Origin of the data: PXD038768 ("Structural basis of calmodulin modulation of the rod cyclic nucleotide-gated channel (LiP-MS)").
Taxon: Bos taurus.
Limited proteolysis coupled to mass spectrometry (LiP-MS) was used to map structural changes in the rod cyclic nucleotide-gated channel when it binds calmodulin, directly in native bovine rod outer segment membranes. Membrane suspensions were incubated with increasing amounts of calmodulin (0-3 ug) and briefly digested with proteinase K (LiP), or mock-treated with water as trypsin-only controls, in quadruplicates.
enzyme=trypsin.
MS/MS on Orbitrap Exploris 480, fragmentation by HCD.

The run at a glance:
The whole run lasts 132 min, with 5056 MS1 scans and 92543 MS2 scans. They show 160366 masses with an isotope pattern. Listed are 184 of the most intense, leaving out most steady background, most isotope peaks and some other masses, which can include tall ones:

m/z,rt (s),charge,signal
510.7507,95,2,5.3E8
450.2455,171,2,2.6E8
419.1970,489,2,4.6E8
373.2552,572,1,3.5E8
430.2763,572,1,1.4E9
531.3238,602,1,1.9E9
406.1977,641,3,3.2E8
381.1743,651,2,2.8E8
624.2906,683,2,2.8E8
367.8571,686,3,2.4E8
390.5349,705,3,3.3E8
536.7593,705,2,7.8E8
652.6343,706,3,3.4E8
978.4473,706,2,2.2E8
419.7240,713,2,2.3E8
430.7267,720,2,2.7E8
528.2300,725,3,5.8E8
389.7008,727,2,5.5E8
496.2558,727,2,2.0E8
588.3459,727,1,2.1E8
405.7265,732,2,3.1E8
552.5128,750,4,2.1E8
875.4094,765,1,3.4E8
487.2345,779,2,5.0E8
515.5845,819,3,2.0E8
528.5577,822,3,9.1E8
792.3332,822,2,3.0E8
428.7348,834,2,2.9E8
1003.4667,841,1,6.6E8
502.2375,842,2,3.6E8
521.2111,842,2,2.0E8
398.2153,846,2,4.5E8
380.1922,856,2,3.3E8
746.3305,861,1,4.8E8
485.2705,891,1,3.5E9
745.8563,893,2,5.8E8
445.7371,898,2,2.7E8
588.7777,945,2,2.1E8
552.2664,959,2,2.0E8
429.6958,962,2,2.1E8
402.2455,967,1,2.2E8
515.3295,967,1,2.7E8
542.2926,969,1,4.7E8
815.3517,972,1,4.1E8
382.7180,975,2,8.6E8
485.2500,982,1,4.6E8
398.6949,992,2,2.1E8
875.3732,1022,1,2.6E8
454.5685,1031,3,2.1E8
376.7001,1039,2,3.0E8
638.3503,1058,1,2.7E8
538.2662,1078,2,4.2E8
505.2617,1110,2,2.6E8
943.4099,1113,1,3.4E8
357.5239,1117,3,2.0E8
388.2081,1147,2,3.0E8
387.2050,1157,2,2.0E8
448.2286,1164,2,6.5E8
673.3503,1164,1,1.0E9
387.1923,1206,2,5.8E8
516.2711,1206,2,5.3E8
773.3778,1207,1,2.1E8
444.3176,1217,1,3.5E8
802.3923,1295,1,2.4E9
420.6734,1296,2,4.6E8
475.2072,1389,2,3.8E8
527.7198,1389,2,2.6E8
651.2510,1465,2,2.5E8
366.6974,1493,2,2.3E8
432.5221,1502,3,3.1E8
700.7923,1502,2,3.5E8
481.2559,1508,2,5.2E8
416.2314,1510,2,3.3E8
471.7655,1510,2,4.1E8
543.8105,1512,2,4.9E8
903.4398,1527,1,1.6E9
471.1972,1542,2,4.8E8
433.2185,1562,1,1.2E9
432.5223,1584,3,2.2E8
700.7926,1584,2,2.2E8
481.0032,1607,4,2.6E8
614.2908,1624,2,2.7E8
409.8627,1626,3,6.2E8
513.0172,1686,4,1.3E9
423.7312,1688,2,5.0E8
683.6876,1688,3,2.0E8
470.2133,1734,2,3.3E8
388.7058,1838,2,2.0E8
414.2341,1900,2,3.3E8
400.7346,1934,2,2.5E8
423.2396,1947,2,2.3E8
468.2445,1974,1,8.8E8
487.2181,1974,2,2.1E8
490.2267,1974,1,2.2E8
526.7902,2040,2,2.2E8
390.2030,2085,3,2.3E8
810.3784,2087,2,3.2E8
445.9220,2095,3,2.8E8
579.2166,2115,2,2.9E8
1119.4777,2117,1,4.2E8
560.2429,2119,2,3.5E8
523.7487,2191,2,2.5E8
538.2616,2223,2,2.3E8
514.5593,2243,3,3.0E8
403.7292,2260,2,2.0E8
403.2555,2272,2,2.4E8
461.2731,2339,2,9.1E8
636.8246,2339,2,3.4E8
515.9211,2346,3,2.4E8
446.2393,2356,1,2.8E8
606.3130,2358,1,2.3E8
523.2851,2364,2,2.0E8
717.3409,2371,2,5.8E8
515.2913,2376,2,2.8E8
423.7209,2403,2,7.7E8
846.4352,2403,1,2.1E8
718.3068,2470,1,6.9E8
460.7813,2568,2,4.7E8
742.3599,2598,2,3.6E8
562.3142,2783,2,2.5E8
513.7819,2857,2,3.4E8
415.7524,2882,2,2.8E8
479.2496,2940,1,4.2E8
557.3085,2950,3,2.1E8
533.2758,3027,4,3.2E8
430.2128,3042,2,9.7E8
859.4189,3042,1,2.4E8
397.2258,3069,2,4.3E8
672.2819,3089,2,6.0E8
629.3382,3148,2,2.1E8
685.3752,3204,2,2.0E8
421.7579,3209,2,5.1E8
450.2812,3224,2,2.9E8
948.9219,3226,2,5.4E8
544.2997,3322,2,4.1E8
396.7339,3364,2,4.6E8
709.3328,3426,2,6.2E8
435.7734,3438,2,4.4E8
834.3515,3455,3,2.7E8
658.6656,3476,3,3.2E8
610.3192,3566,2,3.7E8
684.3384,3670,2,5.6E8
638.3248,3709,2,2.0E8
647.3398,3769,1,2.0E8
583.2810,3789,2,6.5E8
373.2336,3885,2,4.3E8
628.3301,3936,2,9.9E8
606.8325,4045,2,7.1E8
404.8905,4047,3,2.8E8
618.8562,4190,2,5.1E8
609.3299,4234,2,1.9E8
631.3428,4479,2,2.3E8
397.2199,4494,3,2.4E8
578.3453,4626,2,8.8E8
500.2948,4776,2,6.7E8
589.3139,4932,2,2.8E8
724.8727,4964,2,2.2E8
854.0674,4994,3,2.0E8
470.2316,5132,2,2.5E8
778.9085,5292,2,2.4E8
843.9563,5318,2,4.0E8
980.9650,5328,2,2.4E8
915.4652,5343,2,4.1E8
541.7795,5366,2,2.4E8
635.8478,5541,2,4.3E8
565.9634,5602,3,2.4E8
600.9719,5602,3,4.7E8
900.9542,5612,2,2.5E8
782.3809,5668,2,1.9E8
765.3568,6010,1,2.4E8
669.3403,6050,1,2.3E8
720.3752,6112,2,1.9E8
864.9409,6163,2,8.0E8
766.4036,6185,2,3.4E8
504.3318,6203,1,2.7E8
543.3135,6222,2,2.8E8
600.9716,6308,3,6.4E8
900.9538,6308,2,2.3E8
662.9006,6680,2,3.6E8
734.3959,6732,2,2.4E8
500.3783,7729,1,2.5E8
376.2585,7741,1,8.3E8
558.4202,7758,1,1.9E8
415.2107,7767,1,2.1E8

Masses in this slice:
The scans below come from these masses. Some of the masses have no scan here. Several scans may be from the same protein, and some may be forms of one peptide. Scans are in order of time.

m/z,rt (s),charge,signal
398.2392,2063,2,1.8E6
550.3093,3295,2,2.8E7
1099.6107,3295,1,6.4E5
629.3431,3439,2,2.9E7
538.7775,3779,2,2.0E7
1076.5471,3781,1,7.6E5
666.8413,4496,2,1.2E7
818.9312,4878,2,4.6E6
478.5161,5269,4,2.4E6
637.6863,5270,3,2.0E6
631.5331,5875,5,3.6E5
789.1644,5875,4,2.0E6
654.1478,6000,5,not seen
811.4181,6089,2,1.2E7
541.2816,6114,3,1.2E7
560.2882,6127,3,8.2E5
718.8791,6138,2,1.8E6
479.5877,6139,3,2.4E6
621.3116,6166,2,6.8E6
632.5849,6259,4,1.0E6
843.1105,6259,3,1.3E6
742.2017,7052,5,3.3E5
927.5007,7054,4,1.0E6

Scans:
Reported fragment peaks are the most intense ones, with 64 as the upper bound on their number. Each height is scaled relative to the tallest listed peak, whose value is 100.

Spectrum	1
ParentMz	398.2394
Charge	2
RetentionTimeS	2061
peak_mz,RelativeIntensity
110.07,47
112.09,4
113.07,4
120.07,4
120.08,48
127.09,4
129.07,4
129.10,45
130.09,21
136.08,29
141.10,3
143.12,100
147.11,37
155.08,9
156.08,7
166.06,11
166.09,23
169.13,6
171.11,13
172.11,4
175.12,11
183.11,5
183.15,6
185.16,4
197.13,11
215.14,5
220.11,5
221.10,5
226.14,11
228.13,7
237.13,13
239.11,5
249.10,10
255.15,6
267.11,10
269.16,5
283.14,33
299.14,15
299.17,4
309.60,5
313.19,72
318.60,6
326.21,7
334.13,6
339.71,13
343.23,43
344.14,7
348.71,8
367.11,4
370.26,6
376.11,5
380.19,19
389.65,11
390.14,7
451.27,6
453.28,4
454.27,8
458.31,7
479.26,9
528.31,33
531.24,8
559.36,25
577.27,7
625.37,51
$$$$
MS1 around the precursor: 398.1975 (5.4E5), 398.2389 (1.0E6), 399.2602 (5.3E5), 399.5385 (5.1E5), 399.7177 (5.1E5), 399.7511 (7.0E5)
Candidate: GLPGQPVK 0.95
Source protein: SLC3A2 protein (SLC3A2, Q08DL0)
Interpreted peaks: y1 = 147.11 | y3 = 343.23 | y5 = 528.31 | y6 = 625.37 | y6 2+ = 313.19 | b2 = 171.11 | y1-H2O = 129.10 | y1-NH3 = 130.09 | y3-NH3 = 326.21 | y4-H2O = 453.28 | y4-NH3 = 454.27 | a2 = 143.12 | PGQ internal = 283.14 | PGQP internal = 380.19 | PGQPV internal = 479.26

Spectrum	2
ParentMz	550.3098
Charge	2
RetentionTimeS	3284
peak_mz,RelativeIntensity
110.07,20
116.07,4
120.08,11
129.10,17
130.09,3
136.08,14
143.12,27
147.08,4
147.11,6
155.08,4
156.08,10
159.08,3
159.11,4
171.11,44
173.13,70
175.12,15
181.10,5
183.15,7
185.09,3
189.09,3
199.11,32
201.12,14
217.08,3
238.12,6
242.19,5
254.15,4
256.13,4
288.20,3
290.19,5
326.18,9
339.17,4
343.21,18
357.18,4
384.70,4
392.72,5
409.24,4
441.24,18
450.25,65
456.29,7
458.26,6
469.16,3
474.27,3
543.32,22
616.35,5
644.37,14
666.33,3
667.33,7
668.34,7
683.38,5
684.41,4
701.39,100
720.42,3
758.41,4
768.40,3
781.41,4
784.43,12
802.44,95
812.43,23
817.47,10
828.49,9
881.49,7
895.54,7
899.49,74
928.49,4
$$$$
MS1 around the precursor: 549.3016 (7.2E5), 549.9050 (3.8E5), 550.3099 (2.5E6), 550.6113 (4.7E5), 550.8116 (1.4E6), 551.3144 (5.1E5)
Candidate: SLPTGTSLPAR 0.99
Source protein: SLC3A2 protein (SLC3A2, Q08DL0)
Interpreted peaks: y1 = 175.12 | y3 = 343.21 | y4 = 456.29 | y5 = 543.32 | y6 = 644.37 | y7 = 701.39 | y8 = 802.44 | y9 = 899.49 | y9 2+ = 450.25 | b2 = 201.12 | y3-NH3 = 326.18 | y7-H2O = 683.38 | y8-H2O = 784.43 | y8-H2O 2+ = 392.72 | y9-H2O = 881.49 | y9-H2O 2+ = 441.24 | a2 = 173.13 | TG internal = 159.08 | PT-CO internal = 171.11 | PT-H2O internal = 181.10 | TS internal = 189.09 | PT internal = 199.11 | PTG-H2O internal = 238.12 | PTG internal = 256.13 | PTGT internal = 357.18

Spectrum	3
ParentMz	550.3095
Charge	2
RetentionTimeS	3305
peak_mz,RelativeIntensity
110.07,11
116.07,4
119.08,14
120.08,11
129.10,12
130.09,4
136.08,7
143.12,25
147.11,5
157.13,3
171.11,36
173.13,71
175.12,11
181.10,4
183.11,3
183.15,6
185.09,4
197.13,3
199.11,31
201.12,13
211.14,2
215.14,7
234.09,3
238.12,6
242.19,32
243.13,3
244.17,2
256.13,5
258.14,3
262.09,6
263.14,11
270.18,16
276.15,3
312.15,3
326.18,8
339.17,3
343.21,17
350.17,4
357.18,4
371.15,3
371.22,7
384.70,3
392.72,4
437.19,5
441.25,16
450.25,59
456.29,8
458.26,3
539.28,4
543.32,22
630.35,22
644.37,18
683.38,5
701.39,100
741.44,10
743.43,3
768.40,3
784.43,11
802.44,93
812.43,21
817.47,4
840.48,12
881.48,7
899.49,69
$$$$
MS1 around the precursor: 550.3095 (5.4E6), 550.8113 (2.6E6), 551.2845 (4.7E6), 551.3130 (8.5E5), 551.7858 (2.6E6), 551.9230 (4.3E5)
The same precursor as scan 2 and at about the same time. The peaks in common include scan 2's y3, y4, y5, y6, y7, y8, y9 and y9 2+.
Candidate: SLPTGTSLPAR 0.99
Source protein: SLC3A2 protein (SLC3A2, Q08DL0)
Interpreted peaks: y1 = 175.12 | y3 = 343.21 | y4 = 456.29 | y5 = 543.32 | y6 = 644.37 | y7 = 701.39 | y8 = 802.44 | y9 = 899.49 | y9 2+ = 450.25 | b2 = 201.12 | y3-NH3 = 326.18 | y7-H2O = 683.38 | y8-H2O = 784.43 | y8-H2O 2+ = 392.72 | y9-H2O = 881.48 | y9-H2O 2+ = 441.25 | b2-H2O = 183.11 | b6-H2O = 539.28 | a2 = 173.13 | a3 = 270.18 | PT-CO internal = 171.11 | PT-H2O internal = 181.10 | LP-CO internal = 183.15 | PT internal = 199.11 | LP internal = 211.14 | PTG-H2O internal = 238.12 | PTG internal = 256.13 | PTGT internal = 357.18

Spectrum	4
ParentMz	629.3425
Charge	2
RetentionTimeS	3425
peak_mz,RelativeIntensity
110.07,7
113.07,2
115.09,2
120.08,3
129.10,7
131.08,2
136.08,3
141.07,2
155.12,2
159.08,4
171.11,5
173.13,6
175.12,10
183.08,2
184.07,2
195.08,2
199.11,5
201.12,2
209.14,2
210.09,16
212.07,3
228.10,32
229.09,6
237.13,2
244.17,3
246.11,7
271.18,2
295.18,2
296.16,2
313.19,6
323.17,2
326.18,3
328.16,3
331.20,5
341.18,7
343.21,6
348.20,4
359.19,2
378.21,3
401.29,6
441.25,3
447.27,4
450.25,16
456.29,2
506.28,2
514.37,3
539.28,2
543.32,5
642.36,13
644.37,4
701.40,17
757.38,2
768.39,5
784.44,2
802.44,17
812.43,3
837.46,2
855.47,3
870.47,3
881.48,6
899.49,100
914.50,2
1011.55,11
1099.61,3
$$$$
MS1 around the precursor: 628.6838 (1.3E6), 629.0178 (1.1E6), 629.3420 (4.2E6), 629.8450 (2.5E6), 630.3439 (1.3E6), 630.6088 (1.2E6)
Relative to scan 2, the neutral mass is about 158.07 Da heavier. Shared peaks include that scan's y3, y4, y5, y6, y7, y8, y9 and y9 2+. Shifted by that mass: scan 2's b2 to 359.19 (b4 here).
Candidate: ASSLPTGTSLPAR 0.99
Source protein: SLC3A2 protein (SLC3A2, Q08DL0)
Interpreted peaks: y1 = 175.12 | y3 = 343.21 | y4 = 456.29 | y5 = 543.32 | y6 = 644.37 | y7 = 701.40 | y8 = 802.44 | y9 = 899.49 | y9 2+ = 450.25 | y11 = 1099.61 | b2 = 159.08 | b3 = 246.11 | b4 = 359.19 | y3-NH3 = 326.18 | y8-H2O = 784.44 | y9-H2O = 881.48 | y9-H2O 2+ = 441.25 | b2-H2O = 141.07 | b3-H2O = 228.10 | b4-H2O = 341.18 | b6-H2O = 539.28 | a2 = 131.08 | a4 = 331.20 | PT-CO internal = 171.11 | SL-CO internal = 173.13 | PT internal = 199.11 | SL internal = 201.12

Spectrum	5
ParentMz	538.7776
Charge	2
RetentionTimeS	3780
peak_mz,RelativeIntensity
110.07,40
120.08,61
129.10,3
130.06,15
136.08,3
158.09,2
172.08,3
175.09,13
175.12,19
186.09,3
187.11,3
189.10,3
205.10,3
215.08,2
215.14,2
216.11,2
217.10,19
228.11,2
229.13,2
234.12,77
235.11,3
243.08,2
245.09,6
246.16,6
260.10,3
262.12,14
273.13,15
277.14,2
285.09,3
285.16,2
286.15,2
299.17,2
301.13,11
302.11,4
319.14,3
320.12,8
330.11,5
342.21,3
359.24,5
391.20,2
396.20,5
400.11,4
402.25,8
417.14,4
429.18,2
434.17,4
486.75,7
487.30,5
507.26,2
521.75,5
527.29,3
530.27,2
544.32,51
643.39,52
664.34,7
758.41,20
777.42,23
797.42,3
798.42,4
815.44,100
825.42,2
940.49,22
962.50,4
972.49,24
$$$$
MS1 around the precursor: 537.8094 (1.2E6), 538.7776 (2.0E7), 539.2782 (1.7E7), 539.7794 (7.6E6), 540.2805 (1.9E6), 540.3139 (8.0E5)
Candidate: NFGDVGQLAR 0.99
Source protein: SLC3A2 protein (SLC3A2, Q08DL0)
Interpreted peaks: y1 = 175.12 | y2 = 246.16 | y3 = 359.24 | y4 = 487.30 | y5 = 544.32 | y6 = 643.39 | y7 = 758.41 | y8 = 815.44 | y9 = 962.50 | b2 = 262.12 | b3 = 319.14 | b4 = 434.17 | y1-NH3 = 158.09 | y2-NH3 = 229.13 | y3-NH3 = 342.21 | y5-NH3 = 527.29 | y8-H2O = 797.42 | y8-NH3 = 798.42 | b2-NH3 = 245.09 | b3-H2O = 301.13 | b3-NH3 = 302.11 | b4-NH3 = 417.14 | a2 = 234.12 | GQ internal = 186.09 | FG internal = 205.10 | VGQ internal = 285.16 | GQL internal = 299.17 | FGD internal = 320.12 | imm F = 120.08

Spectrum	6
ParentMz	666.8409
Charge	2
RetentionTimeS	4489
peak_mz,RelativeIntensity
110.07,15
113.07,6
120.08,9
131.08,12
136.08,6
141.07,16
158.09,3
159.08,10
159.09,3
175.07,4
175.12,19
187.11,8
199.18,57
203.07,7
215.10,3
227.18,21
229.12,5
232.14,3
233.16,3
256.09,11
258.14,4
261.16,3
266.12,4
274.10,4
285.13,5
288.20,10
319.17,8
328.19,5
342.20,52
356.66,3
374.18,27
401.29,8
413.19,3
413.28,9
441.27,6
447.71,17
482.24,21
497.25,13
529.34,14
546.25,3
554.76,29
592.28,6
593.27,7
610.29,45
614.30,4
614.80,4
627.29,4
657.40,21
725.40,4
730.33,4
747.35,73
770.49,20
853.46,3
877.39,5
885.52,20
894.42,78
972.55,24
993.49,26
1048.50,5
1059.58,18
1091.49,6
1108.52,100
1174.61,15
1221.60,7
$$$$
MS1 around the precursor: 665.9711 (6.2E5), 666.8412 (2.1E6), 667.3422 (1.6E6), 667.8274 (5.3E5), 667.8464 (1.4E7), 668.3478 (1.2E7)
Candidate: GTDSSDLQQILR 0.99
Source protein: SLC3A2 protein (SLC3A2, Q08DL0)
Interpreted peaks: y1 = 175.12 | y2 = 288.20 | y3 = 401.29 | y4 = 529.34 | y5 = 657.40 | y6 = 770.49 | y7 = 885.52 | y8 = 972.55 | y9 = 1059.58 | y10 = 1174.61 | b2 = 159.08 | b3 = 274.10 | y1-NH3 = 158.09 | b2-H2O = 141.07 | b3-H2O = 256.09 | a2 = 131.08

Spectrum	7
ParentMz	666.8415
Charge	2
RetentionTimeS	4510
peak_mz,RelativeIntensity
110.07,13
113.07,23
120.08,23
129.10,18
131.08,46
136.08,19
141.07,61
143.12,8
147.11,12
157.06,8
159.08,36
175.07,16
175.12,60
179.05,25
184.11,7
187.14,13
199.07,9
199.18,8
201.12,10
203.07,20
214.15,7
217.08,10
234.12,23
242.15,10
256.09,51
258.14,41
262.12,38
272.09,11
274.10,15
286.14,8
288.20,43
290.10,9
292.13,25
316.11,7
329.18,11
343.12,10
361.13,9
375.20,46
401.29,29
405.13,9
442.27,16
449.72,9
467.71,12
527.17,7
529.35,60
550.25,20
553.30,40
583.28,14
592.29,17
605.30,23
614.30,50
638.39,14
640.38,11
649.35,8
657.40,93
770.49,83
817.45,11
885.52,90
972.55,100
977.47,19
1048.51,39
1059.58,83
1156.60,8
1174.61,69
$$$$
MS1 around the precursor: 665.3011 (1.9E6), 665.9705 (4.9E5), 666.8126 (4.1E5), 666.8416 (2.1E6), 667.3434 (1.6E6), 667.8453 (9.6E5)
The same precursor as scan 6 and at about the same time. Recurring here: that scan's y3, y4, y5, y6, y7, y8, y9 and y10.
Candidate: GTDSSDLQQILR 0.99
Source protein: SLC3A2 protein (SLC3A2, Q08DL0)
Interpreted peaks: y1 = 175.12 | y2 = 288.20 | y3 = 401.29 | y4 = 529.35 | y5 = 657.40 | y6 = 770.49 | y7 = 885.52 | y8 = 972.55 | y9 = 1059.58 | y10 = 1174.61 | b2 = 159.08 | b3 = 274.10 | b4 = 361.13 | y5-NH3 = 640.38 | y10-H2O = 1156.60 | b2-H2O = 141.07 | b3-H2O = 256.09 | b4-H2O = 343.12 | a2 = 131.08 | SS-H2O internal = 157.06 | SS internal = 175.07 | TD-H2O internal = 199.07 | DS internal = 203.07 | LQ-CO internal = 214.15 | TD internal = 217.08 | LQ internal = 242.15 | DSS-H2O internal = 272.09 | DSS internal = 290.10 | DSSD internal = 405.13

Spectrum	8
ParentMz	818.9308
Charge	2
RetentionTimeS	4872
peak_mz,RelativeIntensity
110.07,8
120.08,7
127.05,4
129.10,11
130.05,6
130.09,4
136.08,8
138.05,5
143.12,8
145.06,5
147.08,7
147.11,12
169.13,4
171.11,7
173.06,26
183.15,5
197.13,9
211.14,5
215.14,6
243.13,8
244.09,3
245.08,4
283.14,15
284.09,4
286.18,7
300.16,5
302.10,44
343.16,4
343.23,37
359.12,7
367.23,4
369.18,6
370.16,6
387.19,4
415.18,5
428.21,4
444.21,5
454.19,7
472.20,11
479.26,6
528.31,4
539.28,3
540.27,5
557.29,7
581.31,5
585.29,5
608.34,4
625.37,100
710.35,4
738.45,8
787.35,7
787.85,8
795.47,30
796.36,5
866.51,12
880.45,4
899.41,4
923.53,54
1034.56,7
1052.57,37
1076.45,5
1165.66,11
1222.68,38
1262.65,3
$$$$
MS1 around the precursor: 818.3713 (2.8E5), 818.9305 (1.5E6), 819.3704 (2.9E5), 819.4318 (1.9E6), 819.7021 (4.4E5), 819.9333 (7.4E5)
Relative to scan 1, the neutral mass is about 841.38 Da heavier. Shared peaks include scan 1's y1, y3, y5 and y6.
Candidate: GDEIGLEGAGLPGQPVK 0.99
Source protein: SLC3A2 protein (SLC3A2, Q08DL0)
Interpreted peaks: y1 = 147.11 | y3 = 343.23 | y5 = 528.31 | y6 = 625.37 | y7 = 738.45 | y8 = 795.47 | y9 = 866.51 | y10 = 923.53 | y11 = 1052.57 | y12 = 1165.66 | y13 = 1222.68 | b2 = 173.06 | b3 = 302.10 | b4 = 415.18 | b5 = 472.20 | b6 = 585.29 | b10 = 899.41 | y1-H2O = 129.10 | y1-NH3 = 130.09 | y6-NH3 = 608.34 | y11-H2O = 1034.56 | b3-H2O = 284.09 | b5-H2O = 454.19 | a2 = 145.06 | a4 = 387.19 | a5 = 444.21 | a6 = 557.29 | IG-CO internal = 143.12 | PV-CO internal = 169.13 | IG internal = 171.11 | LP-CO internal = 183.15 | PV internal = 197.13 | LP internal = 211.14 | EI-CO internal = 215.14 | EI internal = 243.13 | DE internal = 245.08 | PGQ internal = 283.14 | EIG internal = 300.16 | PGQPV internal = 479.26

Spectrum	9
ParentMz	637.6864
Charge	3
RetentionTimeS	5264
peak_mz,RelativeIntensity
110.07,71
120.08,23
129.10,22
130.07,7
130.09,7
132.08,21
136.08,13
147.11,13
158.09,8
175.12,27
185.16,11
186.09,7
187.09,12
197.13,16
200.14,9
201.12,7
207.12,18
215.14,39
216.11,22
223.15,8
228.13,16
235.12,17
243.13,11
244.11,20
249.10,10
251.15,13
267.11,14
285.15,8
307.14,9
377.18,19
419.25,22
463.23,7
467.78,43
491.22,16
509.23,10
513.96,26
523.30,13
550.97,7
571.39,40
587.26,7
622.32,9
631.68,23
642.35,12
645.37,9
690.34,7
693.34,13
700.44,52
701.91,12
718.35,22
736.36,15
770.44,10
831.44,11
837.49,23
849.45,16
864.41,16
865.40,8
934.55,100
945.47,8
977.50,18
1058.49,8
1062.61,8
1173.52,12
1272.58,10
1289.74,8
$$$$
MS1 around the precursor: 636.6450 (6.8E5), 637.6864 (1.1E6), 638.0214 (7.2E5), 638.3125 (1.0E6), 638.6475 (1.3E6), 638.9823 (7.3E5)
Candidate: ELEHLNLQPHEGLLLR 0.99
Source protein: SLC3A2 protein (SLC3A2, Q08DL0)
Interpreted peaks: y1 = 175.12 | y5 = 571.39 | y6 = 700.44 | y7 = 837.49 | y7 2+ = 419.25 | y8 = 934.55 | y8 2+ = 467.78 | y9 = 1062.61 | y11 = 1289.74 | y11 2+ = 645.37 | y12 2+ = 701.91 | y13 2+ = 770.44 | y13 3+ = 513.96 | b2 = 243.13 | b4 = 509.23 | b5 = 622.32 | b6 = 736.36 | b7 = 849.45 | b8 = 977.50 | y1-NH3 = 158.09 | y9-NH3 2+ = 523.30 | b4-H2O = 491.22 | b6-H2O = 718.35 | b7-H2O = 831.44 | b12-H2O 2+ = 690.34 | a2 = 215.14 | parent-H2O 3+ = 631.68 | LN-CO internal = 200.14 | PH-CO internal = 207.12 | HL-CO internal = 223.15 | LN internal = 228.13 | PH internal = 235.12 | EH-H2O internal = 249.10 | HL internal = 251.15 | EH internal = 267.11 | imm H = 110.07

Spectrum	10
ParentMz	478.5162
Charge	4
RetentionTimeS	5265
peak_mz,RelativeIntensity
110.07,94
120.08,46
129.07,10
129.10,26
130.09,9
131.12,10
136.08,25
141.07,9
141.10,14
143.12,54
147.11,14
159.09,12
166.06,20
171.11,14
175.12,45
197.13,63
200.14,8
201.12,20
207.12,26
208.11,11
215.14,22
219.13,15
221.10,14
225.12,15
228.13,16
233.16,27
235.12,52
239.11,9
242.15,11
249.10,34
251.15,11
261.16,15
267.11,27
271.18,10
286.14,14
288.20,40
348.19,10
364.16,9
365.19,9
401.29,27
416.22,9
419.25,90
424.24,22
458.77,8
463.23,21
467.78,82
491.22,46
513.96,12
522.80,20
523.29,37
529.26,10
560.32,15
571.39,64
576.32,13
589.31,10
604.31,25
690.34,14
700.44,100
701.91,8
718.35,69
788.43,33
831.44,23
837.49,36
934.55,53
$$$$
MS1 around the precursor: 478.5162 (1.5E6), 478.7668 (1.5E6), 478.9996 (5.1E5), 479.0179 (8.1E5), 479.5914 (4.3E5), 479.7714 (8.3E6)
Same neutral mass as scan 9, in a different charge state and at about the same time. Shared peaks include scan 9's y5, y6, y7, y7 2+, y8, y8 2+, y12 2+ and y13 3+.
Candidate: ELEHLNLQPHEGLLLR 0.99
Source protein: SLC3A2 protein (SLC3A2, Q08DL0)
Interpreted peaks: y1 = 175.12 | y2 = 288.20 | y3 = 401.29 | y5 = 571.39 | y6 = 700.44 | y7 = 837.49 | y7 2+ = 419.25 | y8 = 934.55 | y8 2+ = 467.78 | y12 2+ = 701.91 | y13 3+ = 513.96 | y2-NH3 = 271.18 | y8-H2O 2+ = 458.77 | y9-H2O 2+ = 522.80 | y9-NH3 2+ = 523.29 | b2-H2O = 225.12 | b4-H2O = 491.22 | b5-H2O = 604.31 | b6-H2O = 718.35 | b7-H2O = 831.44 | b7-H2O 2+ = 416.22 | b12-H2O 2+ = 690.34 | a2 = 215.14 | GL-CO internal = 143.12 | GL internal = 171.11 | LN-CO internal = 200.14 | PH-CO internal = 207.12 | LN internal = 228.13 | PH internal = 235.12 | EH-CO internal = 239.11 | LQ internal = 242.15 | EH-H2O internal = 249.10 | HL internal = 251.15 | EH internal = 267.11 | PHE internal = 364.16 | HLN internal = 365.19 | imm H = 110.07

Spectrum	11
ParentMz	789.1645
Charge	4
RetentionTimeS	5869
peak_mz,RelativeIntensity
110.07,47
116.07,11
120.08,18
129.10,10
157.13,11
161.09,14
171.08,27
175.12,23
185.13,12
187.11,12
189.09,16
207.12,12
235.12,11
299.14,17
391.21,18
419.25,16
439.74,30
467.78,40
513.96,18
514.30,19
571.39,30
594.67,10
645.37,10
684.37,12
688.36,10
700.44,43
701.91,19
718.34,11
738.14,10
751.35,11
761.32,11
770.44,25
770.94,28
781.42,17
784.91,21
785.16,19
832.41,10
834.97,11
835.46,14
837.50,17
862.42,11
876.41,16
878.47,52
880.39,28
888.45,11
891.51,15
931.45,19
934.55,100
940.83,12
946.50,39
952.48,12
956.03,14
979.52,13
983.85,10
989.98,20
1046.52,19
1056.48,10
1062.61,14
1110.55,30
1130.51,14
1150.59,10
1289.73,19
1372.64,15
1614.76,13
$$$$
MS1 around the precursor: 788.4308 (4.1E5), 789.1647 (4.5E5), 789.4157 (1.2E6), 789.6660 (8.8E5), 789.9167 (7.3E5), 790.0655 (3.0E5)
Compared with scan 9, the neutral mass is about 1242.59 Da heavier. Recurring here: that scan's y8, y8 2+, y9, y11, y11 2+, y12 2+, y13 2+ and y13 3+.
Candidate: STQPGREEGTSLELEHLNLQPHEGLLLR 0.99
Source protein: SLC3A2 protein (SLC3A2, Q08DL0)
Interpreted peaks: y1 = 175.12 | y5 = 571.39 | y6 = 700.44 | y7 = 837.50 | y7 2+ = 419.25 | y8 = 934.55 | y8 2+ = 467.78 | y9 = 1062.61 | y11 = 1289.73 | y11 2+ = 645.37 | y12 2+ = 701.91 | y13 2+ = 770.44 | y13 3+ = 513.96 | y14 2+ = 834.97 | y15 2+ = 891.51 | y15 3+ = 594.67 | y16 2+ = 956.03 | y25 3+ = 946.50 | b2 = 189.09 | b11 = 1130.51 | b13 = 1372.64 | b15 = 1614.76 | b16 2+ = 876.41 | b18 2+ = 989.98 | b19 2+ = 1046.52 | b20 2+ = 1110.55 | b2-H2O = 171.08 | b3-H2O = 299.14 | a2 = 161.09 | parent-NH3 4+ = 784.91 | PH-CO internal = 207.12 | PH internal = 235.12 | imm H = 110.07 | y13 3+ M+1 = 514.30 | y13 2+ M+1 = 770.94 | parent-NH3 4+ M+1 = 785.16 | y14 2+ M+1 = 835.46

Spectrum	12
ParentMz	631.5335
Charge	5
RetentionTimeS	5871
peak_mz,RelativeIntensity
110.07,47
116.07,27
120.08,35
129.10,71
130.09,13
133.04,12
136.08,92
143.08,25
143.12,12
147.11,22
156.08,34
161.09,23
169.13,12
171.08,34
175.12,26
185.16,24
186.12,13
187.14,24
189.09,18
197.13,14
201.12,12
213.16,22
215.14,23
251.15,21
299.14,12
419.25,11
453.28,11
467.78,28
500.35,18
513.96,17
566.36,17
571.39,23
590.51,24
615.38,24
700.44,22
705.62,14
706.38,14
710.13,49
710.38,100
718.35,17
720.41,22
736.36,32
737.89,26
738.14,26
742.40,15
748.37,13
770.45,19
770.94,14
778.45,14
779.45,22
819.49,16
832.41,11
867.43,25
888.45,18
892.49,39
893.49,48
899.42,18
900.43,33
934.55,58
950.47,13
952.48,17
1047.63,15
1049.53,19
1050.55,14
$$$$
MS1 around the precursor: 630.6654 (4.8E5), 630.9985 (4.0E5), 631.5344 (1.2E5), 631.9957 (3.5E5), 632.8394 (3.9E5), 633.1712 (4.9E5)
The same neutral mass as scan 11, at another charge and at about the same time. Shared peaks include scan 11's b2, y1, y5, y6, y7 2+, y8, y8 2+ and y13 3+.
Candidate: STQPGREEGTSLELEHLNLQPHEGLLLR 0.90
Source protein: SLC3A2 protein (SLC3A2, Q08DL0)
Interpreted peaks: y1 = 175.12 | y5 = 571.39 | y6 = 700.44 | y7 2+ = 419.25 | y8 = 934.55 | y8 2+ = 467.78 | y13 3+ = 513.96 | b2 = 189.09 | y7-H2O = 819.49 | b2-H2O = 171.08 | b3-H2O = 299.14 | a2 = 161.09 | imm H = 110.07

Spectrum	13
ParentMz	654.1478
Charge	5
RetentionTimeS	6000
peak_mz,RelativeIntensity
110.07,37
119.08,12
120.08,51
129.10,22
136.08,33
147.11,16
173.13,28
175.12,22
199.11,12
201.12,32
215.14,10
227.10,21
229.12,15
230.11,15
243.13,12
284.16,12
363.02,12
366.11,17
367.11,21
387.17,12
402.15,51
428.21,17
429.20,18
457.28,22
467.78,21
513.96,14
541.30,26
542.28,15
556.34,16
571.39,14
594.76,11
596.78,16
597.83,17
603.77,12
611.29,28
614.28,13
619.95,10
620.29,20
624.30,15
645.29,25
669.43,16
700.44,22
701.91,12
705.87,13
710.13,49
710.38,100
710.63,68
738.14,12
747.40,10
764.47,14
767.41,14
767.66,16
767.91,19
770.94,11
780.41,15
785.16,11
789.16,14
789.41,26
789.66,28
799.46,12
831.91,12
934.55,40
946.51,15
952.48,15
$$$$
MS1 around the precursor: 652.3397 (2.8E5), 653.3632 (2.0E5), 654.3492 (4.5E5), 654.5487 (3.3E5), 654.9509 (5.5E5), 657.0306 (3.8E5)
Against scan 12, this peptide measures about 113.07 Da heavier. Shared peaks include scan 12's y1, y5, y6, y8, y8 2+ and y13 3+.
Candidate: LSTQPGREEGTSLELEHLNLQPHEGLLLR 0.90
Source protein: SLC3A2 protein (SLC3A2, Q08DL0)
Interpreted peaks: y1 = 175.12 | y5 = 571.39 | y6 = 700.44 | y8 = 934.55 | y8 2+ = 467.78 | y12 2+ = 701.91 | y13 3+ = 513.96 | y25 3+ = 946.51 | b2 = 201.12 | b3-H2O = 284.16 | a2 = 173.13 | imm H = 110.07

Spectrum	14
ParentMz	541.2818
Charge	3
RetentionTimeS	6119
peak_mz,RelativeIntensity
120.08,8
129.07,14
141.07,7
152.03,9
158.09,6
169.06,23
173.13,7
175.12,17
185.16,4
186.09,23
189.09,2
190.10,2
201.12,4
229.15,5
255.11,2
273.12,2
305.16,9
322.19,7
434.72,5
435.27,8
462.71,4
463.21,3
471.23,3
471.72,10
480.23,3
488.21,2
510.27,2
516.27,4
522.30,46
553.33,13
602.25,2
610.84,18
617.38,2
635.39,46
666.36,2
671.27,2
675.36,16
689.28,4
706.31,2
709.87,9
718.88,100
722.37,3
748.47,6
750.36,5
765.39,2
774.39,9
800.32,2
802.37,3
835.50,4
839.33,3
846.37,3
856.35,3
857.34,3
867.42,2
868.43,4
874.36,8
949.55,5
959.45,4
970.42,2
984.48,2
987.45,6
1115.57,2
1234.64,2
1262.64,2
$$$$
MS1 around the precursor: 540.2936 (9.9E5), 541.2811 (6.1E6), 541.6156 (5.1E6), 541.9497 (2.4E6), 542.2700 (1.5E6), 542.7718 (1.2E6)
Candidate: GQSEDRNSLLSLFR 0.99
Source protein: SLC3A2 protein (SLC3A2, Q08DL0)
Interpreted peaks: y1 = 175.12 | y2 = 322.19 | y3 = 435.27 | y4 = 522.30 | y5 = 635.39 | y6 = 748.47 | y7 = 835.50 | y8 = 949.55 | y9 2+ = 553.33 | y10 2+ = 610.84 | y11 2+ = 675.36 | y12 2+ = 718.88 | b2 = 186.09 | b3 = 273.12 | b8 = 874.36 | b9 = 987.45 | y2-NH3 = 305.16 | y5-H2O = 617.38 | y11-H2O 2+ = 666.36 | y12-H2O 2+ = 709.87 | y13-NH3 2+ = 774.39 | b2-NH3 = 169.06 | b3-H2O = 255.11 | b8-H2O = 856.35 | b8-NH3 = 857.34 | b9-NH3 = 970.42 | a2 = 158.09 | a8 = 846.37 | a9 = 959.45 | SL-CO internal = 173.13 | SL internal = 201.12 | SEDR internal = 488.21 | imm F = 120.08

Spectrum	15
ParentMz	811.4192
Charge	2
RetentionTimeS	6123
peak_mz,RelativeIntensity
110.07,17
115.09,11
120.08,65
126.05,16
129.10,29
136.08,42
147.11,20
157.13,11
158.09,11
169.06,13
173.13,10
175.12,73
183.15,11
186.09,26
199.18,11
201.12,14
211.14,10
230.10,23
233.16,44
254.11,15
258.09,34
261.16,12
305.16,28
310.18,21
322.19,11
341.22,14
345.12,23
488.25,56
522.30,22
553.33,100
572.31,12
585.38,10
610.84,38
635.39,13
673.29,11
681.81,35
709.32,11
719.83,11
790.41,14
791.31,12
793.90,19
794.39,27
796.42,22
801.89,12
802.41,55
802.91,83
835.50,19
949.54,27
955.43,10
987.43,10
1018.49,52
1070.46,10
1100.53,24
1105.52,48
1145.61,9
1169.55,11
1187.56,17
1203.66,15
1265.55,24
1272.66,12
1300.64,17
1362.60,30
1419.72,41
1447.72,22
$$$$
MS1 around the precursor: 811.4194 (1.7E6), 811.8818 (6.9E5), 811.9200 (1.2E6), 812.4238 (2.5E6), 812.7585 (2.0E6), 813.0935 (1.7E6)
The same neutral mass as scan 14, at another charge and at about the same time. Recurring here: scan 14's y1, y2, y4, y5, y7, y8, y9 2+ and y10 2+.
Candidate: GQSEDRNSLLSLFR 0.99
Source protein: SLC3A2 protein (SLC3A2, Q08DL0)
Interpreted peaks: y1 = 175.12 | y2 = 322.19 | y4 = 522.30 | y5 = 635.39 | y7 = 835.50 | y8 = 949.54 | y9 2+ = 553.33 | y10 2+ = 610.84 | b2 = 186.09 | b6 = 673.29 | b10 = 1100.53 | b11 = 1187.56 | b12 = 1300.64 | b13 = 1447.72 | y2-NH3 = 305.16 | y10-NH3 = 1203.66 | y12-NH3 = 1419.72 | b2-NH3 = 169.06 | b11-H2O = 1169.55 | a2 = 158.09 | parent-H2O 2+ = 802.41 | parent-NH3 2+ = 802.91 | SL-CO internal = 173.13 | SL internal = 201.12 | imm F = 120.08
Apparently also in the isolation window: FIPC[Carbamidomethyl]SPFSDYVYK [z=2] - y1 = 147.11 | b2 = 261.16 | y2 = 310.18 | y4 = 572.31 | y8 = 1018.49 | y9 = 1105.52 | y10 = 1265.55 | y11 = 1362.60

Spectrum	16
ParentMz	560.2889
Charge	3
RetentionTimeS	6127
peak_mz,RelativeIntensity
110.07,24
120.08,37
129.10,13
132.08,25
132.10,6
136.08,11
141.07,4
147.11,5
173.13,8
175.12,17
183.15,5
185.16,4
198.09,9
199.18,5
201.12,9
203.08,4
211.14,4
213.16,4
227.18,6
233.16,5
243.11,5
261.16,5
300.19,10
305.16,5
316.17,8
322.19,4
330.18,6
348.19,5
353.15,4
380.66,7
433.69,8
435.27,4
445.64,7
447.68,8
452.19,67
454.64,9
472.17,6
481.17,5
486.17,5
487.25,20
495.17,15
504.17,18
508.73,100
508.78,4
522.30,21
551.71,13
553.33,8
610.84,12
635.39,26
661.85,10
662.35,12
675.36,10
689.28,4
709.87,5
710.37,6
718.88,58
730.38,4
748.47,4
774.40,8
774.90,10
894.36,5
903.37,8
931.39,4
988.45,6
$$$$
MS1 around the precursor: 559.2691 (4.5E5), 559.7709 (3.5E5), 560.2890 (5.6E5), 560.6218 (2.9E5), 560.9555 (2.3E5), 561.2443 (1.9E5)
Against scan 15, this peptide measures about 57.02 Da heavier. Shared peaks include that scan's y1, y2, y4, y5, y9 2+ and y10 2+. Shifted by that mass: that scan's b2 to 243.11.
Candidate: [Carbamidomethyl]-GQSEDRNSLLSLFR 0.70; alternatively another sequence or form 0.30
Source protein: SLC3A2 protein (SLC3A2, Q08DL0), if the peptide is right
Interpreted peaks: y1 = 175.12 | y2 = 322.19 | y3 = 435.27 | y4 = 522.30 | y5 = 635.39 | y6 = 748.47 | y9 2+ = 553.33 | y10 2+ = 610.84 | y11 2+ = 675.36 | y12 2+ = 718.88 | b2 = 243.11 | b8 = 931.39 | y2-NH3 = 305.16 | y12-H2O 2+ = 709.87 | y12-NH3 2+ = 710.37 | y13-NH3 2+ = 774.40 | SLF-H2O internal = 330.18 | SLF internal = 348.19 | imm F = 120.08 | y13-NH3 2+ M+1 = 774.90

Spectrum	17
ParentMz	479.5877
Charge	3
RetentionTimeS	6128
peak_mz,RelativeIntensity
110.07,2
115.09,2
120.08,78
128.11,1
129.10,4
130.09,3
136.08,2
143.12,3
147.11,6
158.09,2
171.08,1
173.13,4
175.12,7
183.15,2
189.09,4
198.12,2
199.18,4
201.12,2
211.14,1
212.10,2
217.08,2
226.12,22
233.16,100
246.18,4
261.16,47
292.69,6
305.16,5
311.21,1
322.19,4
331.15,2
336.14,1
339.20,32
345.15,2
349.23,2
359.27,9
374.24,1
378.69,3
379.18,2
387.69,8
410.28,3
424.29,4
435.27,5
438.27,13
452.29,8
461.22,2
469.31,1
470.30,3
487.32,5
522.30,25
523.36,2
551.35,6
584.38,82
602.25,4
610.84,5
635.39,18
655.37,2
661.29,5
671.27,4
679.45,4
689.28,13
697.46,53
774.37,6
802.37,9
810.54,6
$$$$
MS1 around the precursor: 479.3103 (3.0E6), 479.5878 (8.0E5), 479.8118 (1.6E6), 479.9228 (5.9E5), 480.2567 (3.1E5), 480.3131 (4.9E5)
Relative to scan 14, the neutral mass is about 185.08 Da lighter. Shared peaks include scan 14's y1, y2, y3, y4, y5 and y10 2+. Shifted by that mass: scan 14's b8 to 689.28 (b6 here), b9 to 802.37 (b7 here).
Candidate: SEDRNSLLSLFR 0.99
Source protein: SLC3A2 protein (SLC3A2, Q08DL0)
Interpreted peaks: y1 = 175.12 | y2 = 322.19 | y3 = 435.27 | y4 = 522.30 | y5 = 635.39 | y10 2+ = 610.84 | b2 = 217.08 | b5 = 602.25 | b6 = 689.28 | b6 2+ = 345.15 | b7 = 802.37 | y1-NH3 = 158.09 | y2-NH3 = 305.16 | b6-H2O = 671.27 | b6-H2O 2+ = 336.14 | a2 = 189.09 | a6 = 661.29 | a7 = 774.37 | imm F = 120.08

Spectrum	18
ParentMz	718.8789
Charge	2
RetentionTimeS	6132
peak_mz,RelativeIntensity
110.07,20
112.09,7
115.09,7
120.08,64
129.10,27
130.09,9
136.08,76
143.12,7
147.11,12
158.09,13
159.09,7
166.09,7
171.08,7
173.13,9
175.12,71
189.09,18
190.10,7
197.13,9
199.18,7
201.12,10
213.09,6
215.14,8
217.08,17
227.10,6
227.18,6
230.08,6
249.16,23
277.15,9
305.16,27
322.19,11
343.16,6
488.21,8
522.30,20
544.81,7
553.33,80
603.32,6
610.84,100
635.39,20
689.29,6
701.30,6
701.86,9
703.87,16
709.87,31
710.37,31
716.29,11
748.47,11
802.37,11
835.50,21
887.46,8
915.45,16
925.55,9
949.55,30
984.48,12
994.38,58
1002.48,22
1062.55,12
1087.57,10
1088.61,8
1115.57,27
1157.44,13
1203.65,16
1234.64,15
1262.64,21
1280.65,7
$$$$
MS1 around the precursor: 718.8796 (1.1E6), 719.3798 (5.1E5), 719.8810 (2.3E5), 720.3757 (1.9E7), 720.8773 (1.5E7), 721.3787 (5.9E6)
The same neutral mass as scan 17, at another charge and at about the same time. The peaks in common include scan 17's b2, b6, b7, y1, y2, y4, y5 and y10 2+.
Candidate: SEDRNSLLSLFR 0.99
Source protein: SLC3A2 protein (SLC3A2, Q08DL0)
Interpreted peaks: y1 = 175.12 | y2 = 322.19 | y4 = 522.30 | y5 = 635.39 | y6 = 748.47 | y7 = 835.50 | y8 = 949.55 | y9 2+ = 553.33 | y10 2+ = 610.84 | b2 = 217.08 | b4 = 488.21 | b6 = 689.29 | b7 = 802.37 | b8 = 915.45 | b9 = 1002.48 | b10 = 1115.57 | b11 = 1262.64 | y1-NH3 = 158.09 | y2-NH3 = 305.16 | y9-NH3 2+ = 544.81 | y10-NH3 = 1203.65 | b9-H2O = 984.48 | a2 = 189.09 | a8 = 887.46 | a10 = 1087.57 | a11 = 1234.64 | parent-H2O 2+ = 709.87 | parent-NH3 2+ = 710.37 | SL-CO internal = 173.13 | LL-CO internal = 199.18 | SL internal = 201.12 | LL internal = 227.18 | imm R-NH3 = 112.09 | imm F = 120.08

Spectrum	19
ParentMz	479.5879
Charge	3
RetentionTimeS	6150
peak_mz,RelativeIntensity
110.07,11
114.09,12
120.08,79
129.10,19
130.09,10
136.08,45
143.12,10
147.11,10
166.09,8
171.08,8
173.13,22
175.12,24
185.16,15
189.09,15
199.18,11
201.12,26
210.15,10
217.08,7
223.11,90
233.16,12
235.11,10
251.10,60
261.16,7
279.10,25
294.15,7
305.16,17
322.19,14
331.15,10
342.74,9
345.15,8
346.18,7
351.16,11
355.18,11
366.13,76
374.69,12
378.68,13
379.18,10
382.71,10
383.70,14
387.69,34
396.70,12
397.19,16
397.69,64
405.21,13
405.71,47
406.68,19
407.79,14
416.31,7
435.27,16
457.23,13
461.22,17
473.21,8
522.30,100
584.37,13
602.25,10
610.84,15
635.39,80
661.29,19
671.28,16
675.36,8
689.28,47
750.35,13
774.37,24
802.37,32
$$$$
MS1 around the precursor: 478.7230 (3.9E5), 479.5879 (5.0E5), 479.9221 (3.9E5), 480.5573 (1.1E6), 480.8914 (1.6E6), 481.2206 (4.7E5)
Same precursor as scan 17 and at about the same time. The peaks in common include that scan's b6 2+, b7, y1, y2, y3, y4, y5 and y10 2+.
Candidate: SEDRNSLLSLFR 0.99
Source protein: SLC3A2 protein (SLC3A2, Q08DL0)
Interpreted peaks: y1 = 175.12 | y2 = 322.19 | y3 = 435.27 | y4 = 522.30 | y5 = 635.39 | y10 2+ = 610.84 | y11 2+ = 675.36 | b2 = 217.08 | b5 = 602.25 | b6 = 689.28 | b6 2+ = 345.15 | b7 = 802.37 | y2-NH3 = 305.16 | b6-H2O = 671.28 | a2 = 189.09 | a6 = 661.29 | a7 = 774.37 | DRNS internal = 473.21 | imm F = 120.08

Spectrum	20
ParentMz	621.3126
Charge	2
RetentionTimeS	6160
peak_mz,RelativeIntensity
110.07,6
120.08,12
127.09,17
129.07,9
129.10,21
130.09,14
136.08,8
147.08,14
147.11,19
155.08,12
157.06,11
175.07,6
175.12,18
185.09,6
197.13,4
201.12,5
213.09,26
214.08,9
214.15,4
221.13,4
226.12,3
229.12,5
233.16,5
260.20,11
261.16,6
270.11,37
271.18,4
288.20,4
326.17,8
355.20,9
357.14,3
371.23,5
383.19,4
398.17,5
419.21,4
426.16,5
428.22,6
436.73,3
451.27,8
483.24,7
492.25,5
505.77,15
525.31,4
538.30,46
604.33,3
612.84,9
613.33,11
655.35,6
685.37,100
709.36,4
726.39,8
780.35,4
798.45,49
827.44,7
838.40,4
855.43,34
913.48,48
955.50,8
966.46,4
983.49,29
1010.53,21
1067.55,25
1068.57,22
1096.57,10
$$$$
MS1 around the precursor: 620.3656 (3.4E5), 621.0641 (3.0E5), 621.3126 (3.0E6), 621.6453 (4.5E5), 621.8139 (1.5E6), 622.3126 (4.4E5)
Candidate: SSGPDLFSYIR 0.99
Source protein: SLC3A2 protein (SLC3A2, Q08DL0)
Interpreted peaks: y1 = 175.12 | y2 = 288.20 | y3 = 451.27 | y4 = 538.30 | y5 = 685.37 | y6 = 798.45 | y7 = 913.48 | y8 = 1010.53 | y8 2+ = 505.77 | y9 = 1067.55 | b2 = 175.07 | y2-NH3 = 271.18 | b2-H2O = 157.06 | b3-H2O = 214.08 | b5-H2O = 426.16 | a2 = 147.08 | GP-CO internal = 127.09 | GP internal = 155.08 | PD-CO internal = 185.09 | DL-CO internal = 201.12 | PD internal = 213.09 | DL internal = 229.12 | LF-CO internal = 233.16 | LF internal = 261.16 | GPD internal = 270.11 | PDL internal = 326.17 | SGPD internal = 357.14 | GPDL internal = 383.19 | FSY internal = 398.17 | imm F = 120.08 | imm Y = 136.08

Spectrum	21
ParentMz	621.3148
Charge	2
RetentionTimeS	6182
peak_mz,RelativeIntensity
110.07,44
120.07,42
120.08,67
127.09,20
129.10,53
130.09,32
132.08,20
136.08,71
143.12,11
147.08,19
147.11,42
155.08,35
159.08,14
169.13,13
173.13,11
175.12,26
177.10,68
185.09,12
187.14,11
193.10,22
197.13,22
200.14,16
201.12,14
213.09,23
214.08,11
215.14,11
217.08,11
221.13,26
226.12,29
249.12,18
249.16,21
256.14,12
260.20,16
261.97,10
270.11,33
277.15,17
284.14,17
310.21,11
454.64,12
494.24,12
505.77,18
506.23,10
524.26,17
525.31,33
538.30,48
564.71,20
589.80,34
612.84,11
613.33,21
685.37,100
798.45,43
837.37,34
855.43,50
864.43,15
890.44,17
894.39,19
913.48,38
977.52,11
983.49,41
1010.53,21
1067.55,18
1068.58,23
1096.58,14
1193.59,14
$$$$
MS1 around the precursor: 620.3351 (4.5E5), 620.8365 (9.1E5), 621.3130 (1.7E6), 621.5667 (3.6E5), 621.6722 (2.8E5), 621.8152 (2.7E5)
Same precursor as scan 20 and at about the same time. Shared peaks include scan 20's y1, y4, y5, y6, y7, y8, y8 2+ and y9.
Candidate: SSGPDLFSYIR 0.99
Source protein: SLC3A2 protein (SLC3A2, Q08DL0)
Interpreted peaks: y1 = 175.12 | y4 = 538.30 | y5 = 685.37 | y6 = 798.45 | y7 = 913.48 | y8 = 1010.53 | y8 2+ = 505.77 | y9 = 1067.55 | b3-H2O = 214.08 | a2 = 147.08 | GPD internal = 270.11 | imm F = 120.08 | imm Y = 136.08

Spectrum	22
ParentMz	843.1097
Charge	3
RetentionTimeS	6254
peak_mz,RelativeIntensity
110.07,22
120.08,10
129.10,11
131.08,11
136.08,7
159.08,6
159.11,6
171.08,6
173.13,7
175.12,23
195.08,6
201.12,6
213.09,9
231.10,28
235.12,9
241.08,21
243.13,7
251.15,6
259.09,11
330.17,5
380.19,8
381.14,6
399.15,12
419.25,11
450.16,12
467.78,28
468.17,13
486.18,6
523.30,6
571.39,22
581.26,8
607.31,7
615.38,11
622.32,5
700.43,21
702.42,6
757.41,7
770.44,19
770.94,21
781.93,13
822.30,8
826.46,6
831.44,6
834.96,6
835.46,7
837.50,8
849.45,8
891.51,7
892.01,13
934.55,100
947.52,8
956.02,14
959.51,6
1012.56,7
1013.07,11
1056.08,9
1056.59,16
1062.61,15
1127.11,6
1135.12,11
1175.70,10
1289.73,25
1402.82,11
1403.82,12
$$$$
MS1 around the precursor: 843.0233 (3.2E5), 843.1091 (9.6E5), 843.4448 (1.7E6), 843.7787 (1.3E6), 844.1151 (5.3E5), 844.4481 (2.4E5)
Compared with scan 9, this peptide measures about 616.27 Da heavier. Recurring here: that scan's y6, y7, y7 2+, y8, y8 2+, y9, y11 and y13 2+.
Candidate: EEGTSLELEHLNLQPHEGLLLR 0.99
Source protein: SLC3A2 protein (SLC3A2, Q08DL0)
Interpreted peaks: y1 = 175.12 | y5 = 571.39 | y6 = 700.43 | y7 = 837.50 | y7 2+ = 419.25 | y8 = 934.55 | y8 2+ = 467.78 | y9 = 1062.61 | y10 = 1175.70 | y11 = 1289.73 | y12 = 1402.82 | y13 2+ = 770.44 | y14 2+ = 834.96 | y15 2+ = 891.51 | y16 2+ = 956.02 | y17 2+ = 1012.56 | y18 2+ = 1056.08 | y20 2+ = 1135.12 | b2 = 259.09 | y9-NH3 2+ = 523.30 | y14-NH3 2+ = 826.46 | y16-NH3 2+ = 947.52 | b2-H2O = 241.08 | b4-H2O = 399.15 | b5-H2O = 486.18 | a2 = 231.10 | GT-CO internal = 131.08 | GT internal = 159.08 | SL-CO internal = 173.13 | SL internal = 201.12 | PH internal = 235.12 | LE internal = 243.13 | HL internal = 251.15 | SLE internal = 330.17 | LEH internal = 380.19 | imm H = 110.07 | y13 2+ M+1 = 770.94 | y14 2+ M+1 = 835.46 | y15 2+ M+1 = 892.01 | y17 2+ M+1 = 1013.07 | y18 2+ M+1 = 1056.59 | y12 M+1 = 1403.82

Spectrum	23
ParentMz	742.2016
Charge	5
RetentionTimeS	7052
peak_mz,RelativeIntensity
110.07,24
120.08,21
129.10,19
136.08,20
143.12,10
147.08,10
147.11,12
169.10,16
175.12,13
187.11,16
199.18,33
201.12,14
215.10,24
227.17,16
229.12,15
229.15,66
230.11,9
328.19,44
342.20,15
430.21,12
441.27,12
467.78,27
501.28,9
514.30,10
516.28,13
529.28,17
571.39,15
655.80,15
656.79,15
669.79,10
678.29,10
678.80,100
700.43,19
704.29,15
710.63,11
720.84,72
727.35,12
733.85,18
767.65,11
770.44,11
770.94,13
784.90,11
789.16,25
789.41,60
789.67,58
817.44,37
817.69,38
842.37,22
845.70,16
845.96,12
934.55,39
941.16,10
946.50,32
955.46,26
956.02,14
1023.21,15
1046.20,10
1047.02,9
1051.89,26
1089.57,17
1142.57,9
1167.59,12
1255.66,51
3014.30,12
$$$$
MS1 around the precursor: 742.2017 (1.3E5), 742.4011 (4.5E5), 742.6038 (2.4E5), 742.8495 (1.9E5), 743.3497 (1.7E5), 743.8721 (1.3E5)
Compared with scan 13, the neutral mass is about 440.27 Da heavier. Shared peaks include that scan's y1, y5, y6, y8, y8 2+ and y25 3+.
Candidate: VDLLLSTQPGREEGTSLELEHLNLQPHEGLLLR 0.90
Source protein: SLC3A2 protein (SLC3A2, Q08DL0)
Interpreted peaks: y1 = 175.12 | y5 = 571.39 | y6 = 700.43 | y8 = 934.55 | y8 2+ = 467.78 | y13 2+ = 770.44 | y16 2+ = 956.02 | y25 3+ = 946.50 | y28 3+ = 1051.89 | y29 3+ = 1089.57 | b2 = 215.10 | b3 = 328.19 | b4 = 441.27 | b28 3+ = 1046.20 | y22-NH3 2+ = 1255.66 | a2 = 187.11 | DLL internal = 342.20 | imm H = 110.07 | y13 2+ M+1 = 770.94

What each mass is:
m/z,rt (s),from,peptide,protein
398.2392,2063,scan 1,GLPGQPVK,SLC3A2
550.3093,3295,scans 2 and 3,SLPTGTSLPAR,SLC3A2
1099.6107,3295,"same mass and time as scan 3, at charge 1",SLPTGTSLPAR,SLC3A2
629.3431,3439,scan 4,ASSLPTGTSLPAR,SLC3A2
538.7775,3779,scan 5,NFGDVGQLAR,SLC3A2
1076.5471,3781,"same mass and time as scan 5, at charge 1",NFGDVGQLAR,SLC3A2
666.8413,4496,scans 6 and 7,GTDSSDLQQILR,SLC3A2
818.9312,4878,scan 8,GDEIGLEGAGLPGQPVK,SLC3A2
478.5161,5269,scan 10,ELEHLNLQPHEGLLLR,SLC3A2
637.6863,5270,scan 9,ELEHLNLQPHEGLLLR,SLC3A2
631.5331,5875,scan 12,STQPGREEGTSLELEHLNLQPHEGLLLR,SLC3A2
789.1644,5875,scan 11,STQPGREEGTSLELEHLNLQPHEGLLLR,SLC3A2
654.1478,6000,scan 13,LSTQPGREEGTSLELEHLNLQPHEGLLLR,SLC3A2
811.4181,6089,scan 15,GQSEDRNSLLSLFR,SLC3A2
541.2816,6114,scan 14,GQSEDRNSLLSLFR,SLC3A2
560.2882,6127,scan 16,[Carbamidomethyl]-GQSEDRNSLLSLFR (uncertain),"SLC3A2, if the peptide is right"
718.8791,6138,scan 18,SEDRNSLLSLFR,SLC3A2
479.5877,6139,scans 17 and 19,SEDRNSLLSLFR,SLC3A2
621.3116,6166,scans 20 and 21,SSGPDLFSYIR,SLC3A2
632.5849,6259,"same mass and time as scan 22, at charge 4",EEGTSLELEHLNLQPHEGLLLR,SLC3A2
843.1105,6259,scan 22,EEGTSLELEHLNLQPHEGLLLR,SLC3A2
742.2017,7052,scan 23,VDLLLSTQPGREEGTSLELEHLNLQPHEGLLLR,SLC3A2
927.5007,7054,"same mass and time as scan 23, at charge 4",VDLLLSTQPGREEGTSLELEHLNLQPHEGLLLR,SLC3A2

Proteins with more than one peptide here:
- Scans 1, 2, 3, 4, 5, 6, 7, 8, 9, 10, 11, 12, 13, 14, 15, 17, 18, 19, 20, 21, 22 and 23: 14 peptides of SLC3A2 protein (SLC3A2, Q08DL0). These scans cover residues 321-332, 411-427, 453-466, 487-497, 510-519 and 522-567 of its 572 residues. Scan 16 may belong here too.